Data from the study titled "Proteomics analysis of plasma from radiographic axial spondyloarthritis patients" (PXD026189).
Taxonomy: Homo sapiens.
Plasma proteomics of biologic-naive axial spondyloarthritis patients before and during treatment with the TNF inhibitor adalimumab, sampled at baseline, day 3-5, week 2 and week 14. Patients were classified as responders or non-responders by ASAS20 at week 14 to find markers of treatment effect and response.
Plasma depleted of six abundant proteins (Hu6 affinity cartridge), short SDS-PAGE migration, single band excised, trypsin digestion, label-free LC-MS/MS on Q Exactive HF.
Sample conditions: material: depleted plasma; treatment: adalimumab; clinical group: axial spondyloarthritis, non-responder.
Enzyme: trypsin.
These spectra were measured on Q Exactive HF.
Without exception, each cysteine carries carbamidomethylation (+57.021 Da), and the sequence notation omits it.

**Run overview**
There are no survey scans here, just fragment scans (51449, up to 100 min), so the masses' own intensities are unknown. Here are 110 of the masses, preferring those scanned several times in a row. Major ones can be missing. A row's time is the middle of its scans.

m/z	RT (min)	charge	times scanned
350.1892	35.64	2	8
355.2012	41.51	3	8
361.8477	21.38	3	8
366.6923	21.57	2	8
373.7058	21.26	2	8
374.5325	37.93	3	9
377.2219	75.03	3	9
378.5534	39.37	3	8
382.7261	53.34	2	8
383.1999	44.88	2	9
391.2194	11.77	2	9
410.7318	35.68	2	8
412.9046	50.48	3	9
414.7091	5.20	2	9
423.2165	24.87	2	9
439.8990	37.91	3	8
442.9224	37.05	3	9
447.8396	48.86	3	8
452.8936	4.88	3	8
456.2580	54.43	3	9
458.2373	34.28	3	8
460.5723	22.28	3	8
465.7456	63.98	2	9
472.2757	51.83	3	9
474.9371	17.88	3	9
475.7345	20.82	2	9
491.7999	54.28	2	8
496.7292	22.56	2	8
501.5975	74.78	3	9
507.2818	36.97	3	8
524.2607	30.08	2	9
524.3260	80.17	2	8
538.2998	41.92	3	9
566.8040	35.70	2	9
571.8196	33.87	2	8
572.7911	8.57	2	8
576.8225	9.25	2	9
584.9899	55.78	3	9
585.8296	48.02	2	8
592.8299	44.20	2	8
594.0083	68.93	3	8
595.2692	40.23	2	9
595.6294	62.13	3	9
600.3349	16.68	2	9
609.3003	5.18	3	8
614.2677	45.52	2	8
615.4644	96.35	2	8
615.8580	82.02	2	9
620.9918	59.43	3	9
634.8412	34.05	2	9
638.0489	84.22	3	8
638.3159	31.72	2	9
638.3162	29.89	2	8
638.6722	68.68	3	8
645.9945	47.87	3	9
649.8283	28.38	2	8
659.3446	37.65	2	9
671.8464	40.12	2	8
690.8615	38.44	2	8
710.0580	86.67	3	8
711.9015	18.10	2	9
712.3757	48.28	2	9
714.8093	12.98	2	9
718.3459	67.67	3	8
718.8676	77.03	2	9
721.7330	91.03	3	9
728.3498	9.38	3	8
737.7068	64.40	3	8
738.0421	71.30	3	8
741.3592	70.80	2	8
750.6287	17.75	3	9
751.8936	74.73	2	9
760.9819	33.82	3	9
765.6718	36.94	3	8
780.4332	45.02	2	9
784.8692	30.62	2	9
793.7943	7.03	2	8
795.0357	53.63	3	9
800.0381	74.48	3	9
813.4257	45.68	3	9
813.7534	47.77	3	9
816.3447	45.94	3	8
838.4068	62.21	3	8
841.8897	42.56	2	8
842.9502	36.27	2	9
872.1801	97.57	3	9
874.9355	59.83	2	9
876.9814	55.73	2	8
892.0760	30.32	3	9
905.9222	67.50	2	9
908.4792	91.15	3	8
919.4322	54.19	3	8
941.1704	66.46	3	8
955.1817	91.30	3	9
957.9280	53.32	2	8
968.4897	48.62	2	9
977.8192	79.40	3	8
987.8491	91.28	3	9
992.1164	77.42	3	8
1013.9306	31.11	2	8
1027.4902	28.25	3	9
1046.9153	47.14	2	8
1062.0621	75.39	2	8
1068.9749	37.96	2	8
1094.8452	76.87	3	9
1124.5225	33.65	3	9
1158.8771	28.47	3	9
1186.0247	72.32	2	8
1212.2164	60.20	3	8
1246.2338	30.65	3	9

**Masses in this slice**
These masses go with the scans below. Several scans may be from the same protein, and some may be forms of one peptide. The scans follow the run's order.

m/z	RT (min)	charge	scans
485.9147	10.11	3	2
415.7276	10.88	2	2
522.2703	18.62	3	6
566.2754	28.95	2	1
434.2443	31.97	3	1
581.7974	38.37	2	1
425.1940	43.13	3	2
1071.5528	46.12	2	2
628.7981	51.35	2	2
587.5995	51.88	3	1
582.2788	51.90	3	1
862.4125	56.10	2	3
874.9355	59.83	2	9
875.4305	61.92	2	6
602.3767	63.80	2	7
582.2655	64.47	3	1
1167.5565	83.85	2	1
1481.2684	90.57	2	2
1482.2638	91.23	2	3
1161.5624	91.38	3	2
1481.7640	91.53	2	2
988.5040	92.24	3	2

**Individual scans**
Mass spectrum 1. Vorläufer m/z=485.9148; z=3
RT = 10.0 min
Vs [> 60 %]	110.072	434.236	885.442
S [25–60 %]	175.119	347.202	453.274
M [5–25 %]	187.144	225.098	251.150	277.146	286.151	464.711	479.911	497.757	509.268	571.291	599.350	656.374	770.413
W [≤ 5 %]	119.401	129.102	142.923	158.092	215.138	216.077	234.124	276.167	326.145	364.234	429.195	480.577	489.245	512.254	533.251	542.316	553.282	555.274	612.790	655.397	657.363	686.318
Proposed peptides:
#1 TLRVQ(deam)GNDHSATR (confidence 98%)
Source protein: Inter-alpha-trypsin inhibitor heavy chain H4 (ITIH4, Q14624)
Fragment annotation: 110.072 is immonium H, 158.092 is y_1-NH3, 175.119 is y_1, 187.144 is a_2, 215.138 is b_2, 225.098 is internal HS, 276.167 is y_2, 277.146 is y_5-H2O 2+, 286.151 is y_5 2+, 347.202 is y_3, 429.195 is y_8 2+, 434.236 is y_4, 479.911 is p-H2O 3+, 553.282 is y_5-H2O, 555.274 is b_10 2+, 571.291 is y_5, 599.350 is b_5, 612.790 is y_11-NH3 2+, 656.374 is b_6, 686.318 is y_6, 770.413 is b_7, 885.442 is b_8

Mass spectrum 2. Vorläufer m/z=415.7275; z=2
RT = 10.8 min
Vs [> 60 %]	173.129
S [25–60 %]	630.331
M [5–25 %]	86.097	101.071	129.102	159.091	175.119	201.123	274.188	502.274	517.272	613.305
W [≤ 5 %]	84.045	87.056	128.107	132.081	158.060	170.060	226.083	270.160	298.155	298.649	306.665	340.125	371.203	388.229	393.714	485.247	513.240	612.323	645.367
Proposed peptides:
#1 SIQNNVR (confidence 99%)
Source protein: Inter-alpha-trypsin inhibitor heavy chain H4 (ITIH4, Q14624)
Fragment annotation: 84.045 is immonium Q-NH3, 86.097 is immonium L/I, 87.056 is immonium N, 101.071 is immonium Q, 173.129 is a_2, 175.119 is y_1, 201.123 is b_2, 274.188 is y_2, 371.203 is y_3-NH3, 388.229 is y_3, 485.247 is y_4-NH3, 502.274 is y_4, 613.305 is y_5-NH3, 630.331 is y_5

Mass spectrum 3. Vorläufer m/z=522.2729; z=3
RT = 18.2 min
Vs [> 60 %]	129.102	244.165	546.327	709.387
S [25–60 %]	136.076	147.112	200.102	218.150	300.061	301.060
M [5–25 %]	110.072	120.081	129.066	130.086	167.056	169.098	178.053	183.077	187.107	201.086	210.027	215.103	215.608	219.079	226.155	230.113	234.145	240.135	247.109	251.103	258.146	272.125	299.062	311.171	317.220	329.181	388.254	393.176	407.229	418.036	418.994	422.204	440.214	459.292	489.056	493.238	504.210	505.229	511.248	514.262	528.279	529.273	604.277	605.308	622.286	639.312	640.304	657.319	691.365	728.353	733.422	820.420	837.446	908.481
Proposed peptides:
#1 EKAEAQAQYSAAVAK (confidence 99%)
Source protein: Inter-alpha-trypsin inhibitor heavy chain H4 (ITIH4, Q14624)
Fragment annotation: 129.102 is y_1-H2O, 130.086 is y_1-NH3, 136.076 is immonium Y, 147.112 is y_1, 183.077 is internal AE-H2O, 200.102 is internal AQ, 201.086 is internal AE, 218.150 is y_2, 230.113 is internal SAA, 240.135 is b_2-H2O, 251.103 is internal YS, 258.146 is b_2, 272.125 is internal AEA, 311.171 is b_3-H2O, 317.220 is y_3, 329.181 is b_3, 388.254 is y_4, 393.176 is internal YSAA, 440.214 is b_4-H2O, 459.292 is y_5, 511.248 is b_5-H2O, 546.327 is y_6, 639.312 is b_6-H2O, 657.319 is b_6, 709.387 is y_7, 728.353 is b_7, 820.420 is y_8-NH3, 837.446 is y_8, 908.481 is y_9

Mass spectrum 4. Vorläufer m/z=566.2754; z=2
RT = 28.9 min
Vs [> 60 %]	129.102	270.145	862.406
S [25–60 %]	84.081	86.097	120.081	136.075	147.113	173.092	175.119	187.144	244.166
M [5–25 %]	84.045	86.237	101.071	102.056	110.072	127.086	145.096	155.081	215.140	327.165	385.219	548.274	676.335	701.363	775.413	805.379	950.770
Proposed peptides:
#1 RLDYQEGPPG (confidence 99%)
Source protein: Inter-alpha-trypsin inhibitor heavy chain H4 (ITIH4, Q14624)
Fragment annotation: 84.045 is immonium E-H2O, 86.097 is immonium L/I, 101.071 is immonium Q, 102.056 is immonium E, 136.075 is immonium Y, 155.081 is y_2-H2O, 173.092 is y_2, 270.145 is y_3, 327.165 is y_4, 385.219 is b_3, 548.274 is b_4, 676.335 is b_5, 805.379 is b_6, 862.406 is b_7

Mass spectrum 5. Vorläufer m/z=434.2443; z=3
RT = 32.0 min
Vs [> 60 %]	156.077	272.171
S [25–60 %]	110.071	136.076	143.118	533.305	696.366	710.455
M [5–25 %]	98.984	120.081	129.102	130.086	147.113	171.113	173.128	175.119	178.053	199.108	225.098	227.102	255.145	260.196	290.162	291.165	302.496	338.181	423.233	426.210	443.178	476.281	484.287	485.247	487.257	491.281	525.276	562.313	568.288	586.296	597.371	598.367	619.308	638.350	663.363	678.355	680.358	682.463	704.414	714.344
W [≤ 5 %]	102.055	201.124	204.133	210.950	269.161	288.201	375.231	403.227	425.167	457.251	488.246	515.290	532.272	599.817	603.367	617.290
Proposed peptides:
#1 RGPDVLTATVSGK (confidence 90%)
Source protein: Inter-alpha-trypsin inhibitor heavy chain H4 (ITIH4, Q14624)
Fragment annotation: 129.102 is y_1-H2O, 130.086 is y_1-NH3, 147.113 is y_1, 204.133 is y_2, 291.165 is y_3, 426.210 is b_4, 487.257 is y_10-NH3 2+, 491.281 is y_5, 525.276 is b_5, 562.313 is y_6, 663.363 is y_7

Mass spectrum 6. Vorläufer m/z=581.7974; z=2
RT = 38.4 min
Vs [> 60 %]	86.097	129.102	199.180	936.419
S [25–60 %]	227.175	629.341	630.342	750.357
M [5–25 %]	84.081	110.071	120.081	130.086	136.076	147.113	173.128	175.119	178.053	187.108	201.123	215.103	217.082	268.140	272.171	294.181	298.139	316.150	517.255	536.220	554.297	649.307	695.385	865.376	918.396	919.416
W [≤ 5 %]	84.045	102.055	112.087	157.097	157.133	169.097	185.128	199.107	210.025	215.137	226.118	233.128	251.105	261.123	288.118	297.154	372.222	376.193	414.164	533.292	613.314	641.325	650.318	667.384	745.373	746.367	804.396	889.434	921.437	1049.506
Proposed peptides:
#1 LIAN(deam)TLCNSR (confidence 99%)
Source protein: Factor VII-activating protease (HABP2, Q14520)
Fragment annotation: 86.097 is immonium L/I, 112.087 is immonium R-NH3, 157.133 is internal IA-CO, 175.119 is y_1, 185.128 is internal IA, 199.180 is a_2, 215.137 is internal TL, 217.082 is internal N(deam)T, 227.175 is b_2, 288.118 is internal AN(deam)T, 316.150 is y_5-H2O 2+, 376.193 is y_3, 536.220 is y_4, 649.307 is y_5, 750.357 is y_6, 865.376 is y_7, 936.419 is y_8, 1049.506 is y_9

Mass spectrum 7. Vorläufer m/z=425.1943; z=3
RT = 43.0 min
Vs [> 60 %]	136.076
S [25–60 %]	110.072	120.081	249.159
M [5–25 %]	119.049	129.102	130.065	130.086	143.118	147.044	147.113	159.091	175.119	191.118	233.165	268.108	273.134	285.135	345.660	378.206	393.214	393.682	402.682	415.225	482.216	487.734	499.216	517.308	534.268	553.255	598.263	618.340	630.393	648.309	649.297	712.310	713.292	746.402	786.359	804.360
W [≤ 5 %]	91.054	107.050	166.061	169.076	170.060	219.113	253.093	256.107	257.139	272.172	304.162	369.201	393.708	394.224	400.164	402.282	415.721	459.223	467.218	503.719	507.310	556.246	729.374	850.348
Proposed peptides:
#1 YIFHN(deam)FM(ox)ER (confidence 85%)
#2 none of these (confidence 15%)
Source protein: Inter-alpha-trypsin inhibitor heavy chain H4 (ITIH4, Q14624)
Fragment annotation: 110.072 is immonium H, 120.081 is immonium F, 136.076 is immonium Y, 175.119 is y_1, 249.159 is a_2, 304.162 is y_2, 400.164 is internal FHN(deam), 467.218 is y_7-CH4SO 2+, 499.216 is y_7 2+, 534.268 is y_4-CH4SO, 598.263 is y_4, 649.297 is y_5-CH4SO, 713.292 is y_5, 786.359 is y_6-CH4SO, 850.348 is y_6

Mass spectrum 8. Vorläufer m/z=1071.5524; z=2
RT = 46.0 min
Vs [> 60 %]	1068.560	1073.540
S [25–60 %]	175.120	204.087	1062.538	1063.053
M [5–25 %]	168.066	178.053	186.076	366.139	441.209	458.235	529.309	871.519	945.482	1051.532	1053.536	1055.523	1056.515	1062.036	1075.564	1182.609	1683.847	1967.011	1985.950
Proposed peptides: unidentified

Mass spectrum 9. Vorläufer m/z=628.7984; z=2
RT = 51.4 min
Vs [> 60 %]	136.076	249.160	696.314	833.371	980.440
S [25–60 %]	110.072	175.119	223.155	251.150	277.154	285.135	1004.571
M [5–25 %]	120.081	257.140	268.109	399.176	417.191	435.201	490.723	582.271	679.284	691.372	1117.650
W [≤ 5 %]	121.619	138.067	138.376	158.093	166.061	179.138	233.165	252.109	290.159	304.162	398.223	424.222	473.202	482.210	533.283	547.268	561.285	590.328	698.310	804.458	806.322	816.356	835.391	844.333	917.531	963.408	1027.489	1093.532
Against scan 7, the neutral mass is about 16.98 Da lighter. Shared peaks include scan 7's y_1 and y_2. Shifted by that mass, divided by the ion's charge: that scan's y_5 to 696.314, y_6 to 833.371, y_7 2+ to 490.723.
Proposed peptides:
#1 YIFHNFMER (confidence 99%)
Source protein: Inter-alpha-trypsin inhibitor heavy chain H4 (ITIH4, Q14624)
Fragment annotation: 110.072 is immonium H, 120.081 is immonium F, 136.076 is immonium Y, 158.093 is y_1-NH3, 175.119 is y_1, 249.160 is a_2, 252.109 is internal HN, 257.140 is internal FH-CO, 277.154 is b_2, 285.135 is internal FH, 304.162 is y_2, 399.176 is internal FHN, 417.191 is y_6 2+, 424.222 is b_3, 435.201 is y_3, 482.210 is y_7-NH3 2+, 490.723 is y_7 2+, 547.268 is y_8 2+, 561.285 is b_4, 582.271 is y_4, 679.284 is y_5-NH3, 696.314 is y_5, 833.371 is y_6, 963.408 is y_7-NH3, 980.440 is y_7, 1093.532 is y_8
Further peaks fit a co-eluting peptide: HLSLLTTLSNR (2+, m/z 627.86): 251.150 is b_2, 590.328 is y_5, 691.372 is y_6, 804.458 is y_7, 1004.571 is y_9

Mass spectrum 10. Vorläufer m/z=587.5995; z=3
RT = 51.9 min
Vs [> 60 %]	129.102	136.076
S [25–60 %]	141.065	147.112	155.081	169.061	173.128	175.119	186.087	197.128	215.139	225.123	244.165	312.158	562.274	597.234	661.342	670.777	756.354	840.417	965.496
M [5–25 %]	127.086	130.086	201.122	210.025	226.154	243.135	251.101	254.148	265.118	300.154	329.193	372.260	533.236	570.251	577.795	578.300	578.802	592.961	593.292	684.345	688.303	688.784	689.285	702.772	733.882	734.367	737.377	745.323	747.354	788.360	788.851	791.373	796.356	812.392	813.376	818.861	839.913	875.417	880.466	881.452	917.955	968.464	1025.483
Proposed peptides:
#1 ANTVQEATFQM(ox)ELPK with a calcium ion in place of two protons (+37.947 Da); the site is not settled (confidence 40%)
#2 none of these (confidence 60%)
Source protein: Inter-alpha-trypsin inhibitor heavy chain H4 (ITIH4, Q14624), if the peptide is right
Fragment annotation: 129.102 is y_1-H2O, 130.086 is y_1-NH3, 147.112 is y_1, 169.061 is b_2-NH3, 186.087 is b_2, 226.154 is y_2-H2O, 244.165 is y_2, 688.303 is y_11 2+, 756.354 is y_13-CH4SO 2+, 788.360 is y_13 2+

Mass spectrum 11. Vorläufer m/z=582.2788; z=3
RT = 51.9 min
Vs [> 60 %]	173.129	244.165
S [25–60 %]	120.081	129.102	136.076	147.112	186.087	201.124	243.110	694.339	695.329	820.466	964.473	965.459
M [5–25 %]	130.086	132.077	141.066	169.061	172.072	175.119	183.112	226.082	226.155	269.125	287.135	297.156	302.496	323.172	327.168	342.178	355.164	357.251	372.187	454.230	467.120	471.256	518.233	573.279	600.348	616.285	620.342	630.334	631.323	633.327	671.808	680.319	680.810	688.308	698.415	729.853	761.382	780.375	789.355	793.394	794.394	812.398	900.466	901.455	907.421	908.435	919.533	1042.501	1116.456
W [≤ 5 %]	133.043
Proposed peptides:
#1 ANTVQEATFQM(ox)ELPK + a sodium ion in place of a proton (+21.982 Da) (site open) (confidence 90%)
Source protein: Inter-alpha-trypsin inhibitor heavy chain H4 (ITIH4, Q14624)
Fragment annotation: 120.081 is immonium F, 129.102 is y_1-H2O, 130.086 is y_1-NH3, 147.112 is y_1, 169.061 is b_2-NH3, 186.087 is b_2, 226.155 is y_2-H2O, 244.165 is y_2, 269.125 is b_3-H2O, 287.135 is b_3, 357.251 is y_3, 372.187 is y_6-H2O 2+, 616.285 is y_10 2+, 633.327 is y_5, 671.808 is y_11-NH3 2+, 680.319 is y_11 2+, 729.853 is y_12 2+, 761.382 is y_6, 780.375 is y_13 2+

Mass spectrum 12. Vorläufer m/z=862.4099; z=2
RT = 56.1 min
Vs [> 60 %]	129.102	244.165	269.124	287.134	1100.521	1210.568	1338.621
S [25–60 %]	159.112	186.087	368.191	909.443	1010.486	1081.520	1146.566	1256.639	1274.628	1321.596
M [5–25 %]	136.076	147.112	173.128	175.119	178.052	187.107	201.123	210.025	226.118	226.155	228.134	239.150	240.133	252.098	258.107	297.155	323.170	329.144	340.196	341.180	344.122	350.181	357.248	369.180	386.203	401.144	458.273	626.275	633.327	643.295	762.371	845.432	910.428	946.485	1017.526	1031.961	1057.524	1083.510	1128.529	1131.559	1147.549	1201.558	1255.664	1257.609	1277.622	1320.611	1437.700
Compared with scan 11, this peptide measures about 21.01 Da lighter. Shared peaks include scan 11's b_2, b_3, y_1, y_2, y_3 and y_5.
Proposed peptides:
#1 ANTVQEATFQ(deam)M(ox)ELPK (confidence 99%)
Source protein: Inter-alpha-trypsin inhibitor heavy chain H4 (ITIH4, Q14624)
Fragment annotation: 129.102 is y_1-H2O, 147.112 is y_1, 173.128 is internal TV-CO, 186.087 is b_2, 201.123 is internal TV, 226.155 is y_2-H2O, 228.134 is internal VQ, 244.165 is y_2, 258.107 is internal QE, 269.124 is b_3-H2O, 287.134 is b_3, 329.144 is internal QEA, 357.248 is y_3, 368.191 is b_4-H2O, 369.180 is b_4-NH3, 386.203 is b_4, 626.275 is b_6-NH3, 633.327 is y_5, 643.295 is b_6, 762.371 is y_6, 909.443 is y_7, 946.485 is y_8-CH4SO, 1010.486 is y_8, 1017.526 is y_9-CH4SO, 1081.520 is y_9, 1146.566 is y_10-CH4SO, 1210.568 is y_10, 1274.628 is y_11-CH4SO, 1320.611 is y_11-H2O, 1321.596 is y_11-NH3, 1338.621 is y_11, 1437.700 is y_12

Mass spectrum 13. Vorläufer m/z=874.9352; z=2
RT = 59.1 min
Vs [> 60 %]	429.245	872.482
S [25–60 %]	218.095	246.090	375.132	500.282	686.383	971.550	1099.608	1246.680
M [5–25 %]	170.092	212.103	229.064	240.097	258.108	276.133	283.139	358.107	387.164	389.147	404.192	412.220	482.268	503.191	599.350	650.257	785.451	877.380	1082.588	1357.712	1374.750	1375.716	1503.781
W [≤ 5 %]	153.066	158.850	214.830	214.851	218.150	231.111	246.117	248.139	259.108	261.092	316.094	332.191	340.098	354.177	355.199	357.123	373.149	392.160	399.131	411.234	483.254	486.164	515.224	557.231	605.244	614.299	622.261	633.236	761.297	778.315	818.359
Proposed peptides:
#1 NMEQFQVSVSVAPNAK (confidence 99%)
Source protein: Inter-alpha-trypsin inhibitor heavy chain H4 (ITIH4, Q14624)
Fragment annotation: 212.103 is internal PN, 218.095 is a_2, 218.150 is y_2, 229.064 is b_2-NH3, 240.097 is internal EQ-H2O, 246.090 is b_2, 248.139 is internal QF-CO, 258.108 is internal EQ, 261.092 is internal ME, 276.133 is internal QF, 283.139 is internal APN, 332.191 is y_3, 354.177 is internal APNA, 355.199 is internal SVAP, 357.123 is b_3-H2O, 358.107 is b_3-NH3, 375.132 is b_3, 389.147 is internal MEQ, 404.192 is internal QFQ, 411.234 is y_4-H2O, 412.220 is y_4-NH3, 429.245 is y_4, 483.254 is y_5-NH3, 486.164 is b_4-NH3, 500.282 is y_5, 503.191 is b_4, 599.350 is y_6, 622.261 is a_5, 633.236 is b_5-NH3, 650.257 is b_5, 686.383 is y_7, 761.297 is b_6-NH3, 778.315 is b_6, 785.451 is y_8, 872.482 is y_9, 877.380 is b_7, 971.550 is y_10, 1082.588 is y_11-NH3, 1099.608 is y_11, 1246.680 is y_12, 1357.712 is y_13-NH3, 1503.781 is y_14

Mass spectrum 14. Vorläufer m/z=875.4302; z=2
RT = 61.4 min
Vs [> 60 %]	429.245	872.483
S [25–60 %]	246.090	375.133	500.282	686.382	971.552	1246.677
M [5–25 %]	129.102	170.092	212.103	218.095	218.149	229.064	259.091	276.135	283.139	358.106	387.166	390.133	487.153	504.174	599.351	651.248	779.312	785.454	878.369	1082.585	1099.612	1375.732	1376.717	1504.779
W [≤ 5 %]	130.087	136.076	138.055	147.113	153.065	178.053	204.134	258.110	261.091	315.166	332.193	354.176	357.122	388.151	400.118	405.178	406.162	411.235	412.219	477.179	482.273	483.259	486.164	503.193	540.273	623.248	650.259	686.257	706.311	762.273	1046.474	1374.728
Against scan 13, this peptide measures about 0.99 Da heavier. Shared peaks include scan 13's y_5, y_6, y_7, y_8, y_9, y_10, y_11 and y_12. Moved by the same mass: scan 13's b_4 to 504.174, b_5 to 651.248, b_7 to 878.369.
Proposed peptides:
#1 NMEQ(deam)FQVSVSVAPNAK (confidence 99%)
Source protein: Inter-alpha-trypsin inhibitor heavy chain H4 (ITIH4, Q14624)
Fragment annotation: 129.102 is y_1-H2O, 130.087 is y_1-NH3, 147.113 is y_1, 212.103 is internal PN, 218.095 is a_2, 218.149 is y_2, 229.064 is b_2-NH3, 246.090 is b_2, 259.091 is internal EQ(deam), 261.091 is internal ME, 276.135 is internal FQ, 283.139 is internal APN, 315.166 is y_3-NH3, 332.193 is y_3, 354.176 is internal APNA, 357.122 is b_3-H2O, 358.106 is b_3-NH3, 375.133 is b_3, 388.151 is internal EQ(deam)F-H2O, 390.133 is internal MEQ(deam), 405.178 is internal Q(deam)FQ, 406.162 is internal EQ(deam)F, 411.235 is y_4-H2O, 412.219 is y_4-NH3, 429.245 is y_4, 483.259 is y_5-NH3, 486.164 is b_4-H2O, 487.153 is b_4-NH3, 500.282 is y_5, 504.174 is b_4, 599.351 is y_6, 623.248 is a_5, 651.248 is b_5, 686.382 is y_7, 762.273 is b_6-NH3, 785.454 is y_8, 872.483 is y_9, 878.369 is b_7, 971.552 is y_10, 1082.585 is y_11-NH3, 1099.612 is y_11, 1246.677 is y_12, 1375.732 is y_13

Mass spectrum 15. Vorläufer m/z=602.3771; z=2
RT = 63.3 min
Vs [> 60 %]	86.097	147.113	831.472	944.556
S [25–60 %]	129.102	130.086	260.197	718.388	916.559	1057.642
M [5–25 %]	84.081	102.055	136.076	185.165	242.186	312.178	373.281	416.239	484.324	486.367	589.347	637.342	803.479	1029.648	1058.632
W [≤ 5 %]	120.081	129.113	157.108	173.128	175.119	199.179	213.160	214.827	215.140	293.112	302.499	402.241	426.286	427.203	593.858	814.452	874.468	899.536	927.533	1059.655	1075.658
Proposed peptides:
#1 RLGVYELLLK (confidence 99%)
Source protein: Inter-alpha-trypsin inhibitor heavy chain H4 (ITIH4, Q14624)
Fragment annotation: 84.081 is immonium K-NH3, 86.097 is immonium L/I, 102.055 is immonium E, 129.102 is y_1-H2O, 129.113 is a_1, 130.086 is y_1-NH3, 136.076 is immonium Y, 147.113 is y_1, 242.186 is y_2-H2O, 260.197 is y_2, 293.112 is internal YE, 373.281 is y_3, 416.239 is b_7 2+, 426.286 is b_4, 486.367 is y_4, 589.347 is b_5, 593.858 is p-NH3 2+, 718.388 is b_6, 803.479 is a_7, 814.452 is b_7-NH3, 831.472 is b_7, 916.559 is a_8, 927.533 is b_8-NH3, 944.556 is b_8, 1029.648 is a_9, 1057.642 is b_9

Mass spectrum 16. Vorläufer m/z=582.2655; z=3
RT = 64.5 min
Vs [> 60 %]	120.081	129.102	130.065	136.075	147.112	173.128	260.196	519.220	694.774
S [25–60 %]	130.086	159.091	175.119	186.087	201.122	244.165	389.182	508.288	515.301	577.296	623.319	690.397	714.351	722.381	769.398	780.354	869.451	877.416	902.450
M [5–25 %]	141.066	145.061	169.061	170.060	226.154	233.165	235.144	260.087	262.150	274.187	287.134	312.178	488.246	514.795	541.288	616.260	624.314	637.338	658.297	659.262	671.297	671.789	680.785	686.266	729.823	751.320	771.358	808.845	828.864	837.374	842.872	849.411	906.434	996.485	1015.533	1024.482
Proposed peptides:
#1 ANTVQEATFQMELPK plus a calcium ion in place of two protons (+37.947 Da), site not determined (confidence 40%)
#2 none of these (confidence 60%)
Source protein: Inter-alpha-trypsin inhibitor heavy chain H4 (ITIH4, Q14624), if the peptide is right
Fragment annotation: 120.081 is immonium F, 129.102 is y_1-H2O, 130.086 is y_1-NH3, 147.112 is y_1, 169.061 is b_2-NH3, 186.087 is b_2, 226.154 is y_2-H2O, 244.165 is y_2, 287.134 is b_3, 488.246 is y_8-H2O 2+, 671.297 is y_11-H2O 2+, 671.789 is y_11-NH3 2+, 729.823 is y_12 2+, 780.354 is y_13 2+, 828.864 is y_14-NH3 2+, 837.374 is y_14 2+

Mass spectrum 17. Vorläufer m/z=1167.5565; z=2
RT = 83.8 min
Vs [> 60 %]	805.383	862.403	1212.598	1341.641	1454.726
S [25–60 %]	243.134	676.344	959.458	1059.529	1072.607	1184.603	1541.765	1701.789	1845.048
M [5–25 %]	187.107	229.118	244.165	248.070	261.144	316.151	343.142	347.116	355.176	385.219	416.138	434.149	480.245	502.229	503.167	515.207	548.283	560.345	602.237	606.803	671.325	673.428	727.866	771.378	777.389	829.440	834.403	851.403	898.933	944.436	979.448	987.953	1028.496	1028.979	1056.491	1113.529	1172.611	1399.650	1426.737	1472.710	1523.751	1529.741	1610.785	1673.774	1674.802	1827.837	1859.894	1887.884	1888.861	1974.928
Compared with scan 4, this peptide measures about 1202.56 Da heavier. Recurring here: that scan's b_3, b_4, b_5, b_6 and b_7. Moved by the same mass: that scan's y_3 to 1472.710 (y_13 here), y_4 to 1529.741 (y_14 here).
Proposed peptides:
#1 RLDYQEGPPGVEISCWSVEL (confidence 99%)
Source protein: Inter-alpha-trypsin inhibitor heavy chain H4 (ITIH4, Q14624)
Fragment annotation: 187.107 is internal SV, 229.118 is internal LD, 243.134 is y_2-H2O, 248.070 is internal SC, 261.144 is y_2, 316.151 is internal SVE, 347.116 is internal CW, 385.219 is b_3, 416.138 is internal SCW-H2O, 434.149 is internal SCW, 480.245 is internal PPGVE, 502.229 is internal WSVE, 548.283 is b_4, 606.803 is b_11 2+, 671.325 is b_12 2+, 676.344 is b_5, 727.866 is b_13 2+, 771.378 is b_14 2+, 777.389 is a_6, 805.383 is b_6, 851.403 is b_15 2+, 862.403 is b_7, 944.436 is b_16 2+, 959.458 is b_8, 979.448 is b_17-NH3 2+, 987.953 is b_17 2+, 1028.979 is b_18-NH3 2+, 1113.529 is b_10, 1184.603 is a_11, 1212.598 is b_11, 1341.641 is b_12, 1426.737 is a_13, 1454.726 is b_13, 1472.710 is y_13, 1523.751 is b_14-H2O, 1529.741 is y_14, 1541.765 is b_14, 1701.789 is b_15, 1887.884 is b_16

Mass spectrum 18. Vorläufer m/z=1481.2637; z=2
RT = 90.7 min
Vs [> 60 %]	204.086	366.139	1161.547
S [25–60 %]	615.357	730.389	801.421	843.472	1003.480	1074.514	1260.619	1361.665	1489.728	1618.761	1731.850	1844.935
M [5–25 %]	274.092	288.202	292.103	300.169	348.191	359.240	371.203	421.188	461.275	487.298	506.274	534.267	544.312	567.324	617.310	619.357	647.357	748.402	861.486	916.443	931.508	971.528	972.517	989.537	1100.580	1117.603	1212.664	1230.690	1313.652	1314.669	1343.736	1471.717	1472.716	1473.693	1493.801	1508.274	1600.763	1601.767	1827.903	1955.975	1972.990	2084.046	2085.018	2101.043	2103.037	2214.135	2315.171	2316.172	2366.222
Proposed peptides:
#1 LWAYLTIQQLLEQTVSASDADQQALR (confidence 99%)
Source protein: Inter-alpha-trypsin inhibitor heavy chain H4 (ITIH4, Q14624)
Fragment annotation: 288.202 is y_2, 300.169 is b_2, 348.191 is internal AYL, 359.240 is y_3, 371.203 is b_3, 421.188 is internal WAY, 487.298 is y_4, 506.274 is a_4, 534.267 is b_4, 615.357 is y_5, 619.357 is a_5, 647.357 is b_5, 730.389 is y_6, 748.402 is b_6, 801.421 is y_7, 843.472 is b_7-H2O, 861.486 is b_7, 916.443 is y_8, 971.528 is b_8-H2O, 972.517 is b_8-NH3, 989.537 is b_8, 1003.480 is y_9, 1074.514 is y_10, 1100.580 is b_9-NH3, 1117.603 is b_9, 1161.547 is y_11, 1230.690 is b_10, 1260.619 is y_12, 1361.665 is y_13, 1471.717 is y_14-H2O, 1489.728 is y_14, 1600.763 is y_15-H2O, 1601.767 is y_15-H2O M+1, 1618.761 is y_15, 1731.850 is y_16, 1827.903 is y_17-NH3, 1844.935 is y_17, 1955.975 is y_18-NH3, 1972.990 is y_18, 2101.043 is y_19, 2214.135 is y_20, 2315.171 is y_21, 2316.172 is y_21 M+1

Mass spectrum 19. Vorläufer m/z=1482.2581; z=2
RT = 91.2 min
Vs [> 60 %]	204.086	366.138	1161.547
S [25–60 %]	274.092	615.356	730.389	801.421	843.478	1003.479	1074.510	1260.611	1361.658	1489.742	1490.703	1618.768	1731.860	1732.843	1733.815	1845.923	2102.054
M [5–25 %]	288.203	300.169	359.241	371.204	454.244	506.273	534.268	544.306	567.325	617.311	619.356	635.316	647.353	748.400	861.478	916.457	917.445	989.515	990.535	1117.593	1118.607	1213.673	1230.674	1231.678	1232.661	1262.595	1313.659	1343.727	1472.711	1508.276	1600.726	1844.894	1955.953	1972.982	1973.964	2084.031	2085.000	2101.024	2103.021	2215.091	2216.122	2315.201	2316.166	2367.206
Proposed peptides:
#1 LWAYLTIQQLLEQ(deam)TVSASDADQQALR at M+1 (confidence 55%)
#2 LWAYLTIQ(deam)QLLEQTVSASDADQQALR at M+1 (confidence 35%)
Source protein: Inter-alpha-trypsin inhibitor heavy chain H4 (ITIH4, Q14624)
Fragment annotation for the first candidate: 288.203 is y_2, 300.169 is b_2, 359.241 is y_3, 371.204 is b_3, 506.273 is a_4, 534.268 is b_4, 615.356 is y_5, 619.356 is a_5, 647.353 is b_5, 730.389 is y_6, 748.400 is b_6, 801.421 is y_7, 843.478 is b_7-H2O, 861.478 is b_7, 916.457 is y_8, 1003.479 is y_9, 1074.510 is y_10, 1117.593 is b_9, 1161.547 is y_11, 1213.673 is b_10-NH3, 1230.674 is b_10, 1231.678 is b_10 M+1, 1260.611 is y_12, 1361.658 is y_13, 1472.711 is y_14-H2O, 1490.703 is y_14, 1732.843 is y_16, 1845.923 is y_17, 1955.953 is y_18-H2O, 1973.964 is y_18, 2084.031 is y_19-H2O, 2085.000 is y_19-NH3, 2102.054 is y_19, 2215.091 is y_20, 2216.122 is b_20-NH3, 2316.166 is y_21

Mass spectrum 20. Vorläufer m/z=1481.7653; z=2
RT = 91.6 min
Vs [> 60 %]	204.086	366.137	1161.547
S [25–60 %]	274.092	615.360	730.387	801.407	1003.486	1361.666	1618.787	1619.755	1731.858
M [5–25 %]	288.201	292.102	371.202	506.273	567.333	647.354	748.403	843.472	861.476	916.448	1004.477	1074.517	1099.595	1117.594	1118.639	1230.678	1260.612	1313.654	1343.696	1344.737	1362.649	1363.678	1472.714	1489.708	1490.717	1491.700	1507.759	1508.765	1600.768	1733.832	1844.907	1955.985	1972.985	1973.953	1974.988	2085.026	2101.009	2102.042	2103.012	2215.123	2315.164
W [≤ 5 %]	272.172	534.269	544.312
Proposed peptides:
#1 LWAYLTIQQLLEQTVSASDADQQALR at M+1 (confidence 85%)
#2 none of these (confidence 15%)
Source protein: Inter-alpha-trypsin inhibitor heavy chain H4 (ITIH4, Q14624)
Fragment annotation: 272.172 is a_2, 288.201 is y_2, 371.202 is b_3, 506.273 is a_4, 534.269 is b_4, 615.360 is y_5, 647.354 is b_5, 730.387 is y_6, 748.403 is b_6, 801.407 is y_7, 843.472 is b_7-H2O, 861.476 is b_7, 916.448 is y_8, 1003.486 is y_9, 1074.517 is y_10, 1099.595 is b_9-H2O, 1117.594 is b_9, 1161.547 is y_11, 1230.678 is b_10, 1260.612 is y_12, 1361.666 is y_13, 1472.714 is y_14-NH3, 1489.708 is y_14, 1490.717 is y_14 M+1, 1600.768 is y_15-H2O, 1618.787 is y_15, 1731.858 is y_16, 1844.907 is y_17, 1955.985 is y_18-NH3, 1972.985 is y_18, 2215.123 is b_20-NH3, 2315.164 is y_21

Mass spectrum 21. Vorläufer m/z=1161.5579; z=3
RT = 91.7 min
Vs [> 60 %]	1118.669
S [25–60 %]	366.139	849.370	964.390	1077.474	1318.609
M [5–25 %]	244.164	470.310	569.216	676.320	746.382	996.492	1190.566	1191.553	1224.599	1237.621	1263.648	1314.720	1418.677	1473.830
Proposed peptides:
#1 SFAAGIQALGGTN(deam)INDAM(ox)LMAVQLLDSSNQEER at M+1 (confidence 50%)
#2 SFAAGIQ(deam)ALGGTNINDAM(ox)LMAVQLLDSSNQEER at M+1 (confidence 5%)
#3 none of these (confidence 45%)
Source protein: Inter-alpha-trypsin inhibitor heavy chain H4 (ITIH4, Q14624), if the peptide is right
Fragment annotation for the first candidate: 746.382 is b_8, 849.370 is y_7, 964.390 is y_8, 1077.474 is y_9, 1190.566 is y_10, 1318.609 is y_11

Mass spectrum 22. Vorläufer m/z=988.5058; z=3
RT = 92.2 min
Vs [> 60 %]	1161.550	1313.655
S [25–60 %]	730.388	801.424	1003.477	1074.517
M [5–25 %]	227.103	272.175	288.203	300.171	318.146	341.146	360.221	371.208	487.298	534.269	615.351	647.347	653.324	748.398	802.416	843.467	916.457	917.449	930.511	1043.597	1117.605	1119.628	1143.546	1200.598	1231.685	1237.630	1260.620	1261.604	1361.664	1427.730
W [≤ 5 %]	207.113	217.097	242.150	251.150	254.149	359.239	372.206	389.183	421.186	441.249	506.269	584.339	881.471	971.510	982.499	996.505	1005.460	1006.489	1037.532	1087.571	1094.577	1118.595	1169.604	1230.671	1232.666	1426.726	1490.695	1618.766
Proposed peptides:
#1 LWAYLTIQ(deam)QLLEQTVSASDADQQALR at M+1 (confidence 45%)
#2 LWAYLTIQQLLEQ(deam)TVSASDADQQALR at M+1 (confidence 20%)
#3 LWAYLTIQQ(deam)LLEQ(deam)TVSASDADQQALR (confidence 10%)
#4 LWAYLTIQ(deam)QLLEQ(deam)TVSASDADQQALR (confidence 10%)
#5 none of these (confidence 15%)
Source protein: Inter-alpha-trypsin inhibitor heavy chain H4 (ITIH4, Q14624)
Fragment annotation for the first candidate: 242.150 is internal QL, 272.175 is a_2, 288.203 is y_2, 300.171 is b_2, 359.239 is y_3, 371.208 is b_3, 421.186 is internal WAY, 487.298 is y_4, 534.269 is b_4, 615.351 is y_5, 647.347 is b_5, 730.388 is y_6, 748.398 is b_6, 801.424 is y_7, 843.467 is b_7-H2O, 916.457 is y_8, 982.499 is p-NH3 3+, 1003.477 is y_9, 1074.517 is y_10, 1118.595 is b_9, 1143.546 is y_11-H2O, 1161.550 is y_11, 1231.685 is b_10, 1260.620 is y_12, 1361.664 is y_13, 1618.766 is y_15

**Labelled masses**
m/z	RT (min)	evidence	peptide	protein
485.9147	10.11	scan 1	TLRVQ(deam)GNDHSATR	ITIH4
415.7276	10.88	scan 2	SIQNNVR	ITIH4
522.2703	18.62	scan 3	EKAEAQAQYSAAVAK	ITIH4
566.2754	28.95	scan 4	RLDYQEGPPG	ITIH4
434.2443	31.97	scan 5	RGPDVLTATVSGK	ITIH4
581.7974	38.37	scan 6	LIAN(deam)TLCNSR	HABP2
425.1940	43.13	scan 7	YIFHN(deam)FM(ox)ER	ITIH4
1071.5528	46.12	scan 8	unlabelled	-
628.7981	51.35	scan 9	YIFHNFMER	ITIH4
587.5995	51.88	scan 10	ANTVQEATFQM(ox)ELPK plus a calcium ion in place of two protons (+37.947 Da), site not determined (only a guess)	ITIH4, if the peptide is right
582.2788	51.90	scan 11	ANTVQEATFQM(ox)ELPK, carrying a sodium ion in place of a proton (+21.982 Da) at an undetermined site	ITIH4
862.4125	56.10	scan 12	ANTVQEATFQ(deam)M(ox)ELPK	ITIH4
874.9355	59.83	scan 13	NMEQFQVSVSVAPNAK	ITIH4
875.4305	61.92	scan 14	NMEQ(deam)FQVSVSVAPNAK	ITIH4
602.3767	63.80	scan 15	RLGVYELLLK	ITIH4
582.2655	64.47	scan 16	ANTVQEATFQMELPK + a calcium ion in place of two protons (+37.947 Da) (site open) (only a guess)	ITIH4, if the peptide is right
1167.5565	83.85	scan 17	RLDYQEGPPGVEISCWSVEL	ITIH4
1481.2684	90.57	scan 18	LWAYLTIQQLLEQTVSASDADQQALR	ITIH4
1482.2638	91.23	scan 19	LWAYLTIQQLLEQ(deam)TVSASDADQQALR at M+1 (uncertain)	ITIH4
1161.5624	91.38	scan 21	SFAAGIQALGGTN(deam)INDAM(ox)LMAVQLLDSSNQEER at M+1 (uncertain)	ITIH4, if the peptide is right
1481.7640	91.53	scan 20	LWAYLTIQQLLEQTVSASDADQQALR at M+1	ITIH4
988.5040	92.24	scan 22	LWAYLTIQ(deam)QLLEQTVSASDADQQALR at M+1 (modification uncertain)	ITIH4

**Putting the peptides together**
- Scans 1, 2, 3, 4, 5, 7, 9, 11, 12, 13, 14, 15, 17, 18, 19, 20 and 22: 11 peptides of Inter-alpha-trypsin inhibitor heavy chain H4 (ITIH4, Q14624). These scans cover residues 61-75, 97-111, 124-139, 153-162, 397-403, 500-512, 538-572, 896-908 and 911-930 of its 930 residues. Scans 10, 16 and 21 may belong here too.